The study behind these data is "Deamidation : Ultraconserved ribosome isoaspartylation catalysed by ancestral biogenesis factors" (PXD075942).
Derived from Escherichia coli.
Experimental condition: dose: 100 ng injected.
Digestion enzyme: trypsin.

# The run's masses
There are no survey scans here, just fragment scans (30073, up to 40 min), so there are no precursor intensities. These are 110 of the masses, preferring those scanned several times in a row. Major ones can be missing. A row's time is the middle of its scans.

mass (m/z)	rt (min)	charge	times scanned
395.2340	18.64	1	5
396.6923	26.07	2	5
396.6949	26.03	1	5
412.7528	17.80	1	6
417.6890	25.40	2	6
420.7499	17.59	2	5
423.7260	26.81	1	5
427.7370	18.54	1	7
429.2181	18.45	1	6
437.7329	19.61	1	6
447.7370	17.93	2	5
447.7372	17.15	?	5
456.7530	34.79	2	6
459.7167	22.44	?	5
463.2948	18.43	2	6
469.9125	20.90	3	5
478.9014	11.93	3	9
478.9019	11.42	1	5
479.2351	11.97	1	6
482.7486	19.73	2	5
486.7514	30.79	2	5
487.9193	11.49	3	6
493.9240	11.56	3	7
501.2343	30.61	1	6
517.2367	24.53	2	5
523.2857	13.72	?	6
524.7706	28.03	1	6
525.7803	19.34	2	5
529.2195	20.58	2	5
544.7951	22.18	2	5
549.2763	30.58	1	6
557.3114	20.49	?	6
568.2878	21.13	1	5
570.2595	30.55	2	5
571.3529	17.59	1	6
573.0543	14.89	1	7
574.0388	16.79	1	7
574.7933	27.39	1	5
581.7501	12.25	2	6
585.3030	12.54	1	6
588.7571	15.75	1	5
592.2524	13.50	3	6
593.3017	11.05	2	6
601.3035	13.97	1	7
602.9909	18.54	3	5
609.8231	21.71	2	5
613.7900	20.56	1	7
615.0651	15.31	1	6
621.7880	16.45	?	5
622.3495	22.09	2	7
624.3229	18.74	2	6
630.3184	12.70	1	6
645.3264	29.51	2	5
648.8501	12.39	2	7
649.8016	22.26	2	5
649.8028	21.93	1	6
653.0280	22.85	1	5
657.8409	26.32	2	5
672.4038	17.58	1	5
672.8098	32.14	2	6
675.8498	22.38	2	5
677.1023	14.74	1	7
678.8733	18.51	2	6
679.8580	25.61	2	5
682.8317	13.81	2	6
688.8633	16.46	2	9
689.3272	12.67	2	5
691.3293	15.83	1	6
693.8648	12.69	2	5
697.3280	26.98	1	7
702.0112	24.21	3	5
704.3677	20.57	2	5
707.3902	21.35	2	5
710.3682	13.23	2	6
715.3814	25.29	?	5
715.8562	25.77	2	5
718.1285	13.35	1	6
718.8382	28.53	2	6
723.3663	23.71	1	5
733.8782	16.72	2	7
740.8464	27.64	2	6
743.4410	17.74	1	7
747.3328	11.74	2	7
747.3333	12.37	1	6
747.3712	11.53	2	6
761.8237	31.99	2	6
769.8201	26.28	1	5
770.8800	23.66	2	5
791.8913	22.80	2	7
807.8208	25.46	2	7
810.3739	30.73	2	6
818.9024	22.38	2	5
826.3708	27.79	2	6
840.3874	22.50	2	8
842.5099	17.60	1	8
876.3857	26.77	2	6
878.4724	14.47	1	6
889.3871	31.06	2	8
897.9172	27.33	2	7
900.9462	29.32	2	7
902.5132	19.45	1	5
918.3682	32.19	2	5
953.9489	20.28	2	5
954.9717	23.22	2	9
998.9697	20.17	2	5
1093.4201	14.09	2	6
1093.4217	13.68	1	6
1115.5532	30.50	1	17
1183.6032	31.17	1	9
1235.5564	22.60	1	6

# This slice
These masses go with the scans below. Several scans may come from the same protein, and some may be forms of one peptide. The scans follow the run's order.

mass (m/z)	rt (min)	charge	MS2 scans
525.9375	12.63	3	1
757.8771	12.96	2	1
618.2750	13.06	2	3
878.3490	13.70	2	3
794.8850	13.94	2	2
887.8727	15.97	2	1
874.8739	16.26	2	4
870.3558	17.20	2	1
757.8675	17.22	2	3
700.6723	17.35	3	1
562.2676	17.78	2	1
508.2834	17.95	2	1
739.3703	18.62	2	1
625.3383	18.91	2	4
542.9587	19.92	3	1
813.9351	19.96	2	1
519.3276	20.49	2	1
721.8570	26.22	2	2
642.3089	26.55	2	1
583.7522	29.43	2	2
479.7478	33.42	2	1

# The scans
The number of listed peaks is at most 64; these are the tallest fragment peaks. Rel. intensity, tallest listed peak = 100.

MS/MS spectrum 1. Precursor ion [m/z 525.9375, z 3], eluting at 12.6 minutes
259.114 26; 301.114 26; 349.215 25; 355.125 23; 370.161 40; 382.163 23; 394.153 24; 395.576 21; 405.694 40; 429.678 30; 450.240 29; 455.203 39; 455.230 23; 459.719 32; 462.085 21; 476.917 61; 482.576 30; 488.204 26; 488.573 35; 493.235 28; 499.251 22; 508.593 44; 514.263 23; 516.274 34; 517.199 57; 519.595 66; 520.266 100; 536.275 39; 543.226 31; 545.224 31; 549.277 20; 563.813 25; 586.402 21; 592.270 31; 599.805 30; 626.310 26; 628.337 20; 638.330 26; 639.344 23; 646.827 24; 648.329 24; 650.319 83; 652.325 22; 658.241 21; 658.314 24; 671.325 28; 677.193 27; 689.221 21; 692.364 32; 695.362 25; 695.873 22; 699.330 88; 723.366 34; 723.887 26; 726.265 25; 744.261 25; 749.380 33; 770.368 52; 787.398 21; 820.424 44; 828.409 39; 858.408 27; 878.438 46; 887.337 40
Fragment matches: y(5) (549.277); y(6) (650.319); y(7) (749.380); y(8) (820.424); b(3) (301.114); b(11)++ (514.263); b(4)-NH3 (355.125); b(9)-NH3++ (405.694); b(10)-NH3++ (455.230)
Likeliest peptide: N(+0.98)GQAANKAAVTMPSSK
Certainty: 50%
Close rivals: NGQ(+0.98)AANKAAVTMPSSK (5%)
These differ only in where the modification sits.
Source protein: Small ribosomal subunit protein uS8 (rpsH, P0A7W9), if the peptide is right

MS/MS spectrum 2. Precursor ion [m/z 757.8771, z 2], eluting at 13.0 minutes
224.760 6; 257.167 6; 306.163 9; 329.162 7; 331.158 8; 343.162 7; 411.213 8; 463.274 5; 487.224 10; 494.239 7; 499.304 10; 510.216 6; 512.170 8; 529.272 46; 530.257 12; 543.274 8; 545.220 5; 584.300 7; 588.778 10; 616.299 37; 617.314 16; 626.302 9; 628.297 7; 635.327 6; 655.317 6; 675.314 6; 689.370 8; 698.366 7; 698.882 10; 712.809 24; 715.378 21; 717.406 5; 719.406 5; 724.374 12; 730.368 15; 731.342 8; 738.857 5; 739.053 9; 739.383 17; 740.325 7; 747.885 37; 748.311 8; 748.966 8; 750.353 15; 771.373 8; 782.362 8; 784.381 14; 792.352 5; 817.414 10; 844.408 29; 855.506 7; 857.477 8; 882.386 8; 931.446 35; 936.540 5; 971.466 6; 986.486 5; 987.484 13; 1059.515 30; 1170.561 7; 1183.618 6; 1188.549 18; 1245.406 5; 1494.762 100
Fragment matches: y(4) (529.272); y(5) (616.299); y(6) (715.378); y(7) (844.408); y(8) (931.446); y(9) (1059.515); y(9)++ (530.257); y(10) (1188.549); b(6) (584.300); b(10) (986.486); y(10)-H2O (1170.561); b(8)-H2O (782.362)
Likeliest peptide: ALAAEQSEVSPEQR
Certainty: 99%
Source protein: Probable diguanylate cyclase DgcJ (dgcJ, P76237)

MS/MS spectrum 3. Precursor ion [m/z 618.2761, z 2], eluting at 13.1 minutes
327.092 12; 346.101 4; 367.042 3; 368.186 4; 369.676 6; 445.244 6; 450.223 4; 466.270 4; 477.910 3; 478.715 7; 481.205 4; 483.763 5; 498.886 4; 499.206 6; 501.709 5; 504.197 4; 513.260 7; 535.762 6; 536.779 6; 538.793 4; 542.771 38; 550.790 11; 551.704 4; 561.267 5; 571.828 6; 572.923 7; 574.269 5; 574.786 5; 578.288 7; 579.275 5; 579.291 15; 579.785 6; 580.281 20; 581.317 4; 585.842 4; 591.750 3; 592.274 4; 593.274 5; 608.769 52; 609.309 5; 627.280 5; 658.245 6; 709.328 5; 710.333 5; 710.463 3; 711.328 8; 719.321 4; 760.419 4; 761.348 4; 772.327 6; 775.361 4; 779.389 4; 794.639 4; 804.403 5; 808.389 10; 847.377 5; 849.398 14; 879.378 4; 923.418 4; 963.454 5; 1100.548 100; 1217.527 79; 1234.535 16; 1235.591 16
Fragment matches: y(5) (578.288); y(6) (709.328); y(7) (808.389); y(8) (923.418); b(7) (658.245); y(5)-NH3 (561.267)
Likeliest peptide: (-17.03)-QGGSDVMSNTTR
Certainty: 90%
Source protein: Putative acyl-CoA dehydrogenase AidB (aidB, P33224)

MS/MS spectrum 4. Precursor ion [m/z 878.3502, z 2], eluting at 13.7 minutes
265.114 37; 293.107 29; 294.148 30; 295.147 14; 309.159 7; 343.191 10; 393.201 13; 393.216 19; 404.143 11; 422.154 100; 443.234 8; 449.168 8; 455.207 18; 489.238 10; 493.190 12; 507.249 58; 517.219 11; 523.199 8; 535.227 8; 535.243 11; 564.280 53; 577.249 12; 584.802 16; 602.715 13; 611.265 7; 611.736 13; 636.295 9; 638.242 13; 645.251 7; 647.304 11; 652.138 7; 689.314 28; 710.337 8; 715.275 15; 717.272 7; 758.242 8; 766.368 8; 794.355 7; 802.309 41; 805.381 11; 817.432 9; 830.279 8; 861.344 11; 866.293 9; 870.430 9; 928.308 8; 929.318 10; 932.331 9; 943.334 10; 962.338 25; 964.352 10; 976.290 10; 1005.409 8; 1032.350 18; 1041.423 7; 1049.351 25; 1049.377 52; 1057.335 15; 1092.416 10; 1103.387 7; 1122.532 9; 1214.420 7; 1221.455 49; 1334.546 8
Fragment matches: y(2) (294.148); y(3) (393.216); y(5) (564.280); y(6) (715.275); y(7) (802.309); y(8) (962.338); y(9) (1049.377); y(11) (1221.455); y(12) (1334.546); b(3) (422.154); b(4) (535.243); b(5) (636.295); b(7) (794.355); b(9) (1041.423); y(9)-NH3 (1032.350); y(10)-NH3 (1103.387); y(11)-NH3++ (602.715); b(3)-H2O (404.143); b(6)-H2O (689.314); a(2) (265.114); a(4) (507.249)
Likeliest peptide: YEEITASC(+57.02)SC(+47.98)GNVM(+15.99)K
Certainty: 90%
Source protein: Large ribosomal subunit protein bL31 (rpmE, P0A7N0)

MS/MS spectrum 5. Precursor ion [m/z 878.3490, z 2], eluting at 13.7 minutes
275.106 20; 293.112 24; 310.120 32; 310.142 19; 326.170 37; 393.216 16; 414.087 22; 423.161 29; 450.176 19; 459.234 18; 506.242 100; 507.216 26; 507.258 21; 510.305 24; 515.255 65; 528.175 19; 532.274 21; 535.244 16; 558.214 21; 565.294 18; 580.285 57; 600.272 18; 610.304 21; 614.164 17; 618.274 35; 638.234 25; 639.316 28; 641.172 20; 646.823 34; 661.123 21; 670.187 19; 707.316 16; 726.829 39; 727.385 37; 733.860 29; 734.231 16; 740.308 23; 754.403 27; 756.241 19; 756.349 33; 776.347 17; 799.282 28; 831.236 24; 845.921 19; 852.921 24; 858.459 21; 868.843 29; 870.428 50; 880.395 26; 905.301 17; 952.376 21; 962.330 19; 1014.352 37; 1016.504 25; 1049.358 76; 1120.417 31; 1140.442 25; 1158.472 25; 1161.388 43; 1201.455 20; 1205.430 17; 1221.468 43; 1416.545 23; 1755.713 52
Same precursor as scan 4 and at about the same time. A modification may sit on another residue here, which would move the fragments between the two sites. The peaks in common include scan 4's b(4), y(3), y(8), y(9) and y(11).
Fragment matches: y(3) (393.216); y(4) (507.258); y(8) (962.330); y(9) (1049.358); y(10) (1120.417); y(11) (1221.468); b(2) (293.112); b(4) (535.244); b(6) (707.316); b(2)-H2O (275.106); b(5)-H2O (618.274); b(7)-H2O (776.347); b(9)-H2O (1014.352)
Likeliest peptide: YEEITASC(+47.98)SC(+57.02)GNVM(+15.99)K
Certainty: 85%
Source protein: Large ribosomal subunit protein bL31 (rpmE, P0A7N0)

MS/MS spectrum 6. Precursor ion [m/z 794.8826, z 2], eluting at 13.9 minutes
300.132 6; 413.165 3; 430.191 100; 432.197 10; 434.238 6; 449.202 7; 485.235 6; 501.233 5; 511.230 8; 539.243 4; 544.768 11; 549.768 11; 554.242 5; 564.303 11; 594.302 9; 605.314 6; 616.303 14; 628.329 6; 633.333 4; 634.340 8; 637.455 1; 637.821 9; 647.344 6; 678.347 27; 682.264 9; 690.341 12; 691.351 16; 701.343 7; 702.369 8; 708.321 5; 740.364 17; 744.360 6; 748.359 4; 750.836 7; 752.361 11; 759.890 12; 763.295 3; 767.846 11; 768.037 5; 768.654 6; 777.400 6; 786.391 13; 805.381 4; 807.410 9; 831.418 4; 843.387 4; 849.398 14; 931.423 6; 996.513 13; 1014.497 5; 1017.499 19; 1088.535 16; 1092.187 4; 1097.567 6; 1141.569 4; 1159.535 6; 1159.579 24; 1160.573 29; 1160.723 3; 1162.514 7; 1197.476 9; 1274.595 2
Fragment matches: y(4) (430.191); y(5) (501.233); y(8) (740.364); b(5) (434.238); b(7) (633.333); b(8) (748.359); b(9) (849.398); b(11) (1017.499); b(12) (1088.535); b(13) (1159.579); y(4)-NH3 (413.165); b(7)-NH3 (616.303); b(13)-H2O (1141.569); b(13) isotope (1160.573)
Likeliest peptide: PAPAPQADTPAAAPQGE
Certainty: 90%
Source protein: Protein HemX (hemX, P09127)

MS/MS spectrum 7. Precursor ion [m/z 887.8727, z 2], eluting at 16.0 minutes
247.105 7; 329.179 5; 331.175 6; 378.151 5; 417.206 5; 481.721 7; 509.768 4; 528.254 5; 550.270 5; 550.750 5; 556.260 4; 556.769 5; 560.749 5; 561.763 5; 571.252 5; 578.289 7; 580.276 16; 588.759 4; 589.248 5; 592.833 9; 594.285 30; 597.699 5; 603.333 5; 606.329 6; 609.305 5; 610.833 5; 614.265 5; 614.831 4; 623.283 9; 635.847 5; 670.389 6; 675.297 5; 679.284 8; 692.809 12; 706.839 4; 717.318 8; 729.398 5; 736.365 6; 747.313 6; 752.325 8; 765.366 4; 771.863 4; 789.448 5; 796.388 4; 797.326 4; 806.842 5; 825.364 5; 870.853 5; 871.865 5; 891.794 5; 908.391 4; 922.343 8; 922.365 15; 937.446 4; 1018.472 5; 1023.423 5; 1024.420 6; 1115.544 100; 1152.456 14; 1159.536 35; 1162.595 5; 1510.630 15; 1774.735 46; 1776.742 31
Fragment matches: y(5) (679.284); y(7) (922.365); y(8) (1023.423); y(9) (1152.456); y(13) (1510.630); b(6) (623.283); b(7) (752.325); y(13)-NH3++ (747.313); y(14)-H2O++ (797.326); b(2)-H2O (247.105); b(3)-H2O (378.151); parent (1774.735); y(8) isotope (1024.420)
Likeliest peptide: YTMGGIETDQNC(+57.02)ETR
Certainty: 90%
Source protein: Fumarate reductase flavoprotein subunit (frdA, P00363)

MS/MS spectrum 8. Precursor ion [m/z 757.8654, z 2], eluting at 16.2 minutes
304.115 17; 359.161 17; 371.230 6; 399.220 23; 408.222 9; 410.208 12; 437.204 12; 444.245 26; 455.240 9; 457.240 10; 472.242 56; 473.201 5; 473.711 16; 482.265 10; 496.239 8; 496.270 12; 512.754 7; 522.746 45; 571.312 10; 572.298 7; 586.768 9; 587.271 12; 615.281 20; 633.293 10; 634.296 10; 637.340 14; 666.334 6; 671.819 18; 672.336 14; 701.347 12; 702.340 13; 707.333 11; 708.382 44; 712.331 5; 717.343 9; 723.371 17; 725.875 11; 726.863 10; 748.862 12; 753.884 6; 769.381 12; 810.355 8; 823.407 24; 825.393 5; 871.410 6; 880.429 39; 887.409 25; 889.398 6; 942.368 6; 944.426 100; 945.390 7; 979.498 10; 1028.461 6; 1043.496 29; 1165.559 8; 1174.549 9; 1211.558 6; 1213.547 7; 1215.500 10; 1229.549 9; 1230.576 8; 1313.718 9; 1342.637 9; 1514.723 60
Fragment matches: y(4) (572.298); y(5) (701.347); y(7) (887.409); y(8) (944.426); y(9) (1043.496); y(10)++ (586.768); y(11) (1229.549); y(11)++ (615.281); y(12) (1342.637); y(12)++ (671.819); b(5) (472.242); b(6) (571.312); y(5)-CH4SO (637.340); y(6)-CH4SO (708.382); y(7)-CH4SO (823.407); y(8)-CH4SO (880.429); y(9)-CH4SO (979.498); y(11)-CH4SO (1165.559); y(11)-H2O (1211.558); a(5) (444.245); parent-H2O++ (748.862); parent (1514.723); y(10)++ isotope (587.271)
Likeliest peptide: ATLGEVGN(+0.98)AEHM(+15.99)LR
Certainty: 90%
Source protein: Large ribosomal subunit protein uL2 (rplB, P60424)

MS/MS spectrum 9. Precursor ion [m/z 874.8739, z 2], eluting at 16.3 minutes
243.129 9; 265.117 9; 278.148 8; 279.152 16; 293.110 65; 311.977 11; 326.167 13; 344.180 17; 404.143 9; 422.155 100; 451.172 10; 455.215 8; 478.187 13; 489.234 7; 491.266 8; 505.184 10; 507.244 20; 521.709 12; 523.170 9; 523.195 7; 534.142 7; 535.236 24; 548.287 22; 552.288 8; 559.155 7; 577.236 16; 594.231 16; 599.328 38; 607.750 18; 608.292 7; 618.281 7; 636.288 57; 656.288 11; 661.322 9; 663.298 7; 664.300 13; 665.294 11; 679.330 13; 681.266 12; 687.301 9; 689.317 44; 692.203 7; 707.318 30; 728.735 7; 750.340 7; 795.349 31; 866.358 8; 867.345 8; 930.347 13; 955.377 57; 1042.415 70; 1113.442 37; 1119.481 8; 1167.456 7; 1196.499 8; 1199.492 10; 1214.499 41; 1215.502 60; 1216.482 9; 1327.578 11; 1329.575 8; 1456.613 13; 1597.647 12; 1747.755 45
Compared with scan 5, this peptide measures about 6.95 Da lighter. The peaks in common include that scan's b(2), b(4) and b(6). Shifted by that mass: scan 5's y(8) to 955.377, y(9) to 1042.415, y(10) to 1113.442, y(11) to 1214.499.
Fragment matches: y(2) (278.148); y(4) (491.266); y(5) (548.287); y(7) (795.349); y(8) (955.377); y(8)++ (478.187); y(9) (1042.415); y(9)++ (521.709); y(10) (1113.442); y(11) (1214.499); y(11)++ (607.750); y(12) (1327.578); y(12)++ (664.300); y(13) (1456.613); b(2) (293.110); b(3) (422.155); b(4) (535.236); b(5) (636.288); b(6) (707.318); y(11)-H2O (1196.499); b(3)-H2O (404.143); b(5)-H2O (618.281); b(6)-H2O (689.317); a(2) (265.117); a(4) (507.244); a(5) (608.292); a(6) (679.330); parent-NH3++ (866.358); int(EIT) (344.180); y(11) isotope (1215.502)
Likeliest peptide: YEEITASC(+57.02)SC(+57.02)GNVMK
Certainty: 99%
Source protein: Large ribosomal subunit protein bL31 (rpmE, P0A7N0)

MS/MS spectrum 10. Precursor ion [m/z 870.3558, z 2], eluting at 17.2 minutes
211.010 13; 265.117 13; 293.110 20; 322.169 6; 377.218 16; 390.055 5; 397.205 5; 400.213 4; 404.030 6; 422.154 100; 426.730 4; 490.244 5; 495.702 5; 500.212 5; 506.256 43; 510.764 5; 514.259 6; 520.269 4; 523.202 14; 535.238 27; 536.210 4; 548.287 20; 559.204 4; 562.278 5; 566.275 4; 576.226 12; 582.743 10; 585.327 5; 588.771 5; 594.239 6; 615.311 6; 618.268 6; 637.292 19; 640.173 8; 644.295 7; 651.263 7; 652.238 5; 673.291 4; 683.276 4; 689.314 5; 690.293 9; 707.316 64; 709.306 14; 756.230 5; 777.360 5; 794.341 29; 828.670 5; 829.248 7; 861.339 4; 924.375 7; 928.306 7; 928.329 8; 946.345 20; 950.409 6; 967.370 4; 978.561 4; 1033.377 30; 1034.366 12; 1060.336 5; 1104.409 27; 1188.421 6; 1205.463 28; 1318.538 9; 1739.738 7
Against scan 9, the neutral mass is about 9.04 Da lighter. Shared peaks include scan 9's b(2), b(3), b(4), b(6) and y(5). Moved by the same mass: scan 9's y(8) to 946.345, y(9) to 1033.377, y(10) to 1104.409, y(11) to 1205.463, y(12) to 1318.538.
Fragment matches: y(3) (377.218); y(5) (548.287); y(8) (946.345); y(9) (1033.377); y(10) (1104.409); y(11) (1205.463); y(12) (1318.538); b(2) (293.110); b(3) (422.154); b(4) (535.238); b(6) (707.316); b(7) (794.341); y(8)-H2O (928.329); y(11)-NH3 (1188.421); y(11)-H2O++ (594.239); y(12)-NH3++ (651.263); b(5)-H2O (618.268); b(6)-H2O (689.314); a(2) (265.117); parent-H2O++ (861.339)
Likeliest peptide: YEEITASC(+47.98)SC(+57.02)GNVMK
Certainty: 85%
Source protein: Large ribosomal subunit protein bL31 (rpmE, P0A7N0)

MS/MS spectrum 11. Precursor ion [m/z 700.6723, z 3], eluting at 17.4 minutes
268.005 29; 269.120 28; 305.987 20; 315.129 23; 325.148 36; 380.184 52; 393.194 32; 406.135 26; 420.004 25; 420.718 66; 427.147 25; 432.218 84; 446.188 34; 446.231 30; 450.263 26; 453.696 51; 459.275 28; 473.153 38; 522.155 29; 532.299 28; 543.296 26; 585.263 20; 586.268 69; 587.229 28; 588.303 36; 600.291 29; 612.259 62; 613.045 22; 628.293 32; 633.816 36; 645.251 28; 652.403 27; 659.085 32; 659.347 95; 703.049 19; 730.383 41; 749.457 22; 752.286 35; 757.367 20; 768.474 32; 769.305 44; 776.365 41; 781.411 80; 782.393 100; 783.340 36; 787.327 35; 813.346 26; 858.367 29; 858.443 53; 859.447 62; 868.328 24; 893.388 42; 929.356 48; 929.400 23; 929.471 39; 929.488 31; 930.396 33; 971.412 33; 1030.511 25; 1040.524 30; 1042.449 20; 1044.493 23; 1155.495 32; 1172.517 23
Fragment matches: y(3) (432.218); y(5) (588.303); y(6) (659.347); y(7) (730.383); y(8) (858.443); y(9) (929.488); b(9) (787.327); b(10) (858.367); b(11) (929.400); y(8)-H2O++ (420.718); y(10)-H2O (1040.524); b(9)-H2O (769.305); int(NEA) (315.129)
Likeliest peptide: AATAGN(+0.98)GNEAAIEAQAAGVEQR
Certainty: 65%
Close rivals: AATAGNGN(+0.98)EAAIEAQAAGVEQR (15%)
These differ only in where the modification sits.
Source protein: Fumarate reductase flavoprotein subunit (frdA, P00363), if the peptide is right

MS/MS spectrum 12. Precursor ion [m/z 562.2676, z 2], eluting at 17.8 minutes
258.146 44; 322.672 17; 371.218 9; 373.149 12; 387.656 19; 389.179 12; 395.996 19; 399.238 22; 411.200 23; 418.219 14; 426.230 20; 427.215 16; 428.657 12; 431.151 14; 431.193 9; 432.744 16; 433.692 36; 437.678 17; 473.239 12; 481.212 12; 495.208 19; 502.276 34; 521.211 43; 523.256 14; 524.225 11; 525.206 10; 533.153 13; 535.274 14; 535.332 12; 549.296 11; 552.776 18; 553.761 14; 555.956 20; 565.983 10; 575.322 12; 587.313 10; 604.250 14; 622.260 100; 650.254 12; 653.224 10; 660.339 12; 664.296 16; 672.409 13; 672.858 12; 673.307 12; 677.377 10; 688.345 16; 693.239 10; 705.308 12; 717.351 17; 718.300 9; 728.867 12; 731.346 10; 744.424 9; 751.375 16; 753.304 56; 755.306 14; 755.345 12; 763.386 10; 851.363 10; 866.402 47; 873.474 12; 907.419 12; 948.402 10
Fragment matches: y(4) (521.211); y(5) (622.260); y(6) (753.304); y(7) (866.402); y(7)++ (433.692); b(3) (258.146); b(5) (502.276); y(5)-H2O (604.250); parent-NH3++ (553.761)
Likeliest peptide: SGILMTEGC(+57.02)R
Certainty: 55%
Source protein: Fumarate reductase flavoprotein subunit (frdA, P00363), if the peptide is right

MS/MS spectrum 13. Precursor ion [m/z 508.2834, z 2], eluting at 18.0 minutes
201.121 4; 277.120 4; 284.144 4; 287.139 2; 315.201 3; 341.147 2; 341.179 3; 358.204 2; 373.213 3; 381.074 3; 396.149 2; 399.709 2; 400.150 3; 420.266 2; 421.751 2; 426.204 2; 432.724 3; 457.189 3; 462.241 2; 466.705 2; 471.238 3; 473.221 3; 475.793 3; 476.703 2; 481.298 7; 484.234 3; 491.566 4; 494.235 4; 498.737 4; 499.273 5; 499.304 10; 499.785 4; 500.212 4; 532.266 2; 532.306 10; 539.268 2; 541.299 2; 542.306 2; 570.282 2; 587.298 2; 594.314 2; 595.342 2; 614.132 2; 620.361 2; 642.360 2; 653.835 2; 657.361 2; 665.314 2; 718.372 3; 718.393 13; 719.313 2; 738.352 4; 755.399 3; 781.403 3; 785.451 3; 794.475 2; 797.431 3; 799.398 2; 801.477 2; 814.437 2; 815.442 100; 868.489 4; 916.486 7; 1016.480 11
Fragment matches: y(5) (532.306); y(6) (718.393); y(7) (815.442); y(8) (916.486); b(2) (201.121); y(3)-H2O (358.204); y(7)-H2O (797.431); y(7)-NH3++ (399.709); parent-H2O++ (499.273)
Likeliest peptide: VTPWGVQTK
Certainty: 98%
Source protein: Large ribosomal subunit protein uL2 (rplB, P60424)

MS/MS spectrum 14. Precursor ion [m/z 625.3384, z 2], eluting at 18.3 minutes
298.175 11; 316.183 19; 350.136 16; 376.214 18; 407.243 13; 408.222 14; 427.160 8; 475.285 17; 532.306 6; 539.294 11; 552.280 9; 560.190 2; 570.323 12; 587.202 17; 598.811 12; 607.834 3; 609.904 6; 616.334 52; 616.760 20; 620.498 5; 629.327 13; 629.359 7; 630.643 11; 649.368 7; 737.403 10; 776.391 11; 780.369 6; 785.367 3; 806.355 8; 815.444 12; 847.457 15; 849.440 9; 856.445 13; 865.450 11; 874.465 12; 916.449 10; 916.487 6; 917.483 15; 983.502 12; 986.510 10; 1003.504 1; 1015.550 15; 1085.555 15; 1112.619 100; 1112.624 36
Against scan 13, this peptide measures about 234.11 Da heavier. Shared peaks include scan 13's y(5), y(7) and y(8).
Fragment matches: y(3) (376.214); y(4) (475.285); y(5) (532.306); y(7) (815.444); y(7)++ (408.222); y(8) (916.487); y(9) (1015.550); y(10) (1112.619); b(8) (874.465); b(10)++ (552.280); b(3)-H2O (316.183); b(8)-H2O (856.445); b(10)-H2O (1085.555); parent-H2O++ (616.334); int(PVT) (298.175)
Likeliest peptide: HPVTPWGVQTK
Certainty: 99%
Source protein: Large ribosomal subunit protein uL2 (rplB, P60424)

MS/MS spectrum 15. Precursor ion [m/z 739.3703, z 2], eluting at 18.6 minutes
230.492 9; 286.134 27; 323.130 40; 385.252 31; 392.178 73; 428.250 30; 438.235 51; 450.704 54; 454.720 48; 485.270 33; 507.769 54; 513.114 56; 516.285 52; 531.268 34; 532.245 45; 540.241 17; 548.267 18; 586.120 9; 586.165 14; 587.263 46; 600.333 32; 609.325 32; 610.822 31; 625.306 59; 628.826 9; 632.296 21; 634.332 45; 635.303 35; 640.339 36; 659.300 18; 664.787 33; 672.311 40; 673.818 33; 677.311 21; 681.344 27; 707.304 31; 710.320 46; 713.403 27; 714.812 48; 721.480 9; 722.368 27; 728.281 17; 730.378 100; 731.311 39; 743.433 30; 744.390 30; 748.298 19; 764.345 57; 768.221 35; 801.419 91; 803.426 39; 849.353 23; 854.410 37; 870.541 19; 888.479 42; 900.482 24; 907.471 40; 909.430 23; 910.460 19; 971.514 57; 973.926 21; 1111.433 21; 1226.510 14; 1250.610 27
Fragment matches: y(3) (385.252); y(5) (600.333); y(7) (801.419); y(9) (971.514); y(11)++ (625.306); b(3) (392.178); b(6) (677.311); b(7) (764.345); b(6)-H2O (659.300)
Likeliest peptide: VEYDGLSNSQPLR
Certainty: 98%
Source protein: Uncharacterized protein YdjY (ydjY, P76220)

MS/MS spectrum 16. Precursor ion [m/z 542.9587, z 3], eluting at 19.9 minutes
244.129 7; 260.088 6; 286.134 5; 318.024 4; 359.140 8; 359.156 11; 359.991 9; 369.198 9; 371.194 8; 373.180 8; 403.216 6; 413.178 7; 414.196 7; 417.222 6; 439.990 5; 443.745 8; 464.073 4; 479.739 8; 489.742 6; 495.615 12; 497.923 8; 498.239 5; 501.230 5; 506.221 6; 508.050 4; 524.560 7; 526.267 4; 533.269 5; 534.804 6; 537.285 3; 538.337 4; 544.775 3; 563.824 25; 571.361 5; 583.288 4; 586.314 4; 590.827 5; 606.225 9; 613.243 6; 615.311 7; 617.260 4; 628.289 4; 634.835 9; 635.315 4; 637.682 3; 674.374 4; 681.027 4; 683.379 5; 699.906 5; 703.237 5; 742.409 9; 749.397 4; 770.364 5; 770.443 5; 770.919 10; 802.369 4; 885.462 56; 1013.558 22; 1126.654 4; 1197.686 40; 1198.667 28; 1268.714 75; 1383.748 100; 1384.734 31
Fragment matches: y(3) (403.216); y(8) (885.462); y(9) (1013.558); y(10)++ (563.824); y(11) (1197.686); y(12) (1268.714); y(13) (1383.748); b(3) (244.129); b(4) (359.156); b(6) (501.230); b(8) (742.409); y(11)-NH3++ (590.827); parent-NH3+++ (537.285); int(DAAI) (371.194)
Likeliest peptide: SGVDAAIKPGNTLPMR
Certainty: 90%
Source protein: Large ribosomal subunit protein uL2 (rplB, P60424)

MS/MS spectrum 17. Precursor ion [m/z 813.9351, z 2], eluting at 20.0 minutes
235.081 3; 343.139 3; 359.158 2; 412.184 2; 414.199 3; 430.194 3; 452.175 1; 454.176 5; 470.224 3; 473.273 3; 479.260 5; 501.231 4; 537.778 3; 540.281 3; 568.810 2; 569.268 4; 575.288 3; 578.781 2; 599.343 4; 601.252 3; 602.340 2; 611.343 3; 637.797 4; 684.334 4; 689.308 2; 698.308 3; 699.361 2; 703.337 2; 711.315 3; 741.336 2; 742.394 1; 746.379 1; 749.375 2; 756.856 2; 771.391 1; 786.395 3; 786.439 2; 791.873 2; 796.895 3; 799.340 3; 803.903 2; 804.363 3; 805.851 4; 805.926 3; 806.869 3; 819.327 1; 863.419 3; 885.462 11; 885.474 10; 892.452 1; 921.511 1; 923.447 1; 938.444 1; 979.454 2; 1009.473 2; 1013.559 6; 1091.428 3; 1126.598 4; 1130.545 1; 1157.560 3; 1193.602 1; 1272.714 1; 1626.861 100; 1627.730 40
The same neutral mass as scan 16, at another charge and at about the same time. Recurring here: scan 16's b(4), b(6), y(8) and y(9).
Fragment matches: y(8) (885.462); y(9) (1013.559); y(11)++ (599.343); b(4) (359.158); b(5) (430.194); b(6) (501.231); b(5)-H2O (412.184); parent (1626.861)
Likeliest peptide: SGVDAAIKPGNTLPMR
Certainty: 60%
Source protein: Large ribosomal subunit protein uL2 (rplB, P60424), if the peptide is right

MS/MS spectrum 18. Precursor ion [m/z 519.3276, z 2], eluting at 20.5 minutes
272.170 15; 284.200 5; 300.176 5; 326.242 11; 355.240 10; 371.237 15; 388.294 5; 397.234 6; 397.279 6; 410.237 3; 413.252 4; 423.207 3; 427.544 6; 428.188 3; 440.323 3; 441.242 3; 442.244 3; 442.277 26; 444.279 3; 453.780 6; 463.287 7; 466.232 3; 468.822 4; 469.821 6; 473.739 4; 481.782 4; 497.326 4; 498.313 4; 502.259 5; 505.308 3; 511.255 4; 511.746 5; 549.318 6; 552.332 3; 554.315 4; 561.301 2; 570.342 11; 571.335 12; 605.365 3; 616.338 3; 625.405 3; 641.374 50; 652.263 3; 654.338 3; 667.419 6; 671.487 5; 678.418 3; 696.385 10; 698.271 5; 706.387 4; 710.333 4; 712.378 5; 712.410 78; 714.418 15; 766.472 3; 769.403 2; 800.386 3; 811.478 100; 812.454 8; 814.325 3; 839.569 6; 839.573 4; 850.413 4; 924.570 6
Fragment matches: y(2) (272.170); y(3) (371.237); y(4) (442.277); y(5) (570.342); y(6) (641.374); y(7) (712.410); y(8) (811.478); y(9) (924.570); b(3) (326.242); b(4) (397.279); b(7) (667.419); b(8) (766.472)
Likeliest peptide: LLVAAQAVPR
Certainty: 99%
Source protein: Protein HemX (hemX, P09127)

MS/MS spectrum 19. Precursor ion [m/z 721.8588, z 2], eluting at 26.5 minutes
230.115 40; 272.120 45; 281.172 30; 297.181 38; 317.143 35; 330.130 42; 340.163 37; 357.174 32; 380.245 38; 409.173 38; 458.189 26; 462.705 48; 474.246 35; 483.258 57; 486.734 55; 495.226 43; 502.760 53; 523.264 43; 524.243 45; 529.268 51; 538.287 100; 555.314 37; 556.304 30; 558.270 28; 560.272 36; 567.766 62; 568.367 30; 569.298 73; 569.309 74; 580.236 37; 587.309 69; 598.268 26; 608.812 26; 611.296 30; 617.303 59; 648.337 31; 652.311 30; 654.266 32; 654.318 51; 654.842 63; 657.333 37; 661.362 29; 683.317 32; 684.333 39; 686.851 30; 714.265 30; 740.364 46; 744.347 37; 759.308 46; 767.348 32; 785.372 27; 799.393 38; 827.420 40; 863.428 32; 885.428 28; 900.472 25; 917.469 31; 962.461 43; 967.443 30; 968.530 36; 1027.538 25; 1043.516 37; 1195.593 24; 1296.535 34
Fragment matches: y(2) (230.115); y(3) (317.143); b(3) (330.130); b(5) (458.189); b(8) (785.372); b(7)-H2O (654.266); b(8)-H2O (767.348); b(12)-H2O (1195.593)
Likeliest peptide: AEEAGVDLVEISPN
Certainty: 75%
Source protein: Translation initiation factor IF-3 (infC, P0A709), if the peptide is right

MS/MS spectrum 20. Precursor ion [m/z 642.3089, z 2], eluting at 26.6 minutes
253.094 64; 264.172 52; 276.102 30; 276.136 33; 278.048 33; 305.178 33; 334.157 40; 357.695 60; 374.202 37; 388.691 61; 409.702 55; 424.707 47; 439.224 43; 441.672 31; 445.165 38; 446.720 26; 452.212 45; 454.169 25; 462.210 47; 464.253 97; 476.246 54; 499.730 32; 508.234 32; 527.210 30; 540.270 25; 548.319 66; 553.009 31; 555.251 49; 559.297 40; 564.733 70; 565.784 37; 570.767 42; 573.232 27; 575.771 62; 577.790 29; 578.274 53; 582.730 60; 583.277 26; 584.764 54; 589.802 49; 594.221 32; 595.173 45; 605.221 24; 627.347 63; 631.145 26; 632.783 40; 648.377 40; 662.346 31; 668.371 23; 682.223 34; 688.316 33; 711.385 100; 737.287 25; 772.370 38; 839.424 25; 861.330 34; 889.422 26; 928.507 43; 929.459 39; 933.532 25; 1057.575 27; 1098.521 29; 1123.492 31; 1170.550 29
Fragment matches: y(4) (548.319); y(5) (711.385); b(4) (445.165); b(5) (573.232); y(8)-NH3 (1098.521); y(9)-H2O++ (577.790); y(9)-NH3++ (578.274)
Likeliest peptide: (-17.03)-QGEFQYPIYR
Certainty: 90%
Source protein: Membrane-bound lytic murein transglycosylase A (mltA, P0A936)

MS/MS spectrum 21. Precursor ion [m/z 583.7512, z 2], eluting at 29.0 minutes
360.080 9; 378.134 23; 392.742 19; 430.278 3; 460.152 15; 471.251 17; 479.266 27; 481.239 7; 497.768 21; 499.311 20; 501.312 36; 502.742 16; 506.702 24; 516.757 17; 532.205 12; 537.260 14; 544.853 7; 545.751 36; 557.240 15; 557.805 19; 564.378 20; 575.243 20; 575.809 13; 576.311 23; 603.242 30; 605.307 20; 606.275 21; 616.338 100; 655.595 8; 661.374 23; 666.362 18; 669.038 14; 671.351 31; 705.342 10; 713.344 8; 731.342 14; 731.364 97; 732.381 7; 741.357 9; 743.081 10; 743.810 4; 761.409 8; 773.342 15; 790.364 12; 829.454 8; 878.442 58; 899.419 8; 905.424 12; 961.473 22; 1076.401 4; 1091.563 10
Fragment matches: none
Likeliest peptide: unassigned

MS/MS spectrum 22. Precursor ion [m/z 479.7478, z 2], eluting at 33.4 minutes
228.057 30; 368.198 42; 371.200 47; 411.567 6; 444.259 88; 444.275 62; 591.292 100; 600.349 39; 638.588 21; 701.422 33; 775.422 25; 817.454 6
Fragment matches: y(4) (591.292); b(3) (368.198)
Likeliest peptide: NPREWTR
Certainty: 55%
Source protein: Glycogen phosphorylase, muscle form (PYGM, P00489, Oryctolagus cuniculus), a common contaminant, if the peptide is right

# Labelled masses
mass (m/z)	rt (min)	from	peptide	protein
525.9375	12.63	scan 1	N(+0.98)GQAANKAAVTMPSSK (only a guess)	rpsH, if the peptide is right
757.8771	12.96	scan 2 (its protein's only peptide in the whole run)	ALAAEQSEVSPEQR	dgcJ (rests on one peptide)
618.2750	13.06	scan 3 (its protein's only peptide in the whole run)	(-17.03)-QGGSDVMSNTTR	aidB (rests on one peptide)
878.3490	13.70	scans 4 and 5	YEEITASC(+57.02)SC(+47.98)GNVM(+15.99)K	rpmE
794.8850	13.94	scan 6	PAPAPQADTPAAAPQGE	hemX
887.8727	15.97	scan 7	YTMGGIETDQNC(+57.02)ETR	frdA
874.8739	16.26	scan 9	YEEITASC(+57.02)SC(+57.02)GNVMK	rpmE
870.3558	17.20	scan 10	YEEITASC(+47.98)SC(+57.02)GNVMK	rpmE
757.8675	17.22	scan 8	ATLGEVGN(+0.98)AEHM(+15.99)LR	rplB
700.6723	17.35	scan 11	AATAGN(+0.98)GNEAAIEAQAAGVEQR (uncertain)	frdA, if the peptide is right
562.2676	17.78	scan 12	SGILMTEGC(+57.02)R (uncertain)	frdA, if the peptide is right
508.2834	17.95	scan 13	VTPWGVQTK	rplB
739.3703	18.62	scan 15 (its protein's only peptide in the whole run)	VEYDGLSNSQPLR	ydjY (rests on one peptide)
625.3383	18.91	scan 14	HPVTPWGVQTK	rplB
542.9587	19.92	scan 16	SGVDAAIKPGNTLPMR	rplB
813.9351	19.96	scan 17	SGVDAAIKPGNTLPMR (uncertain)	rplB, if the peptide is right
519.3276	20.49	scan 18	LLVAAQAVPR	hemX
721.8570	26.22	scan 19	AEEAGVDLVEISPN (uncertain)	infC, if the peptide is right
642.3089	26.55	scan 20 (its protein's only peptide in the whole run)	(-17.03)-QGEFQYPIYR	mltA (rests on one peptide)
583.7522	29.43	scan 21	unknown	-
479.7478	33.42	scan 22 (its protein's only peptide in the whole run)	NPREWTR (uncertain)	PYGM of Oryctolagus cuniculus, a contaminant, if the peptide is right (rests on one peptide)

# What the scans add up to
- Scans 6 and 18: 2 peptides of Protein HemX (hemX, P09127). These scans cover residues 287-296 and 377-393 of its 393 residues.
- Scans 8, 13, 14 and 16: 4 peptides of Large ribosomal subunit protein uL2 (rplB, P60424). These scans cover residues 118-133, 190-203 and 243-253 of its 273 residues. Scan 17 may belong here too.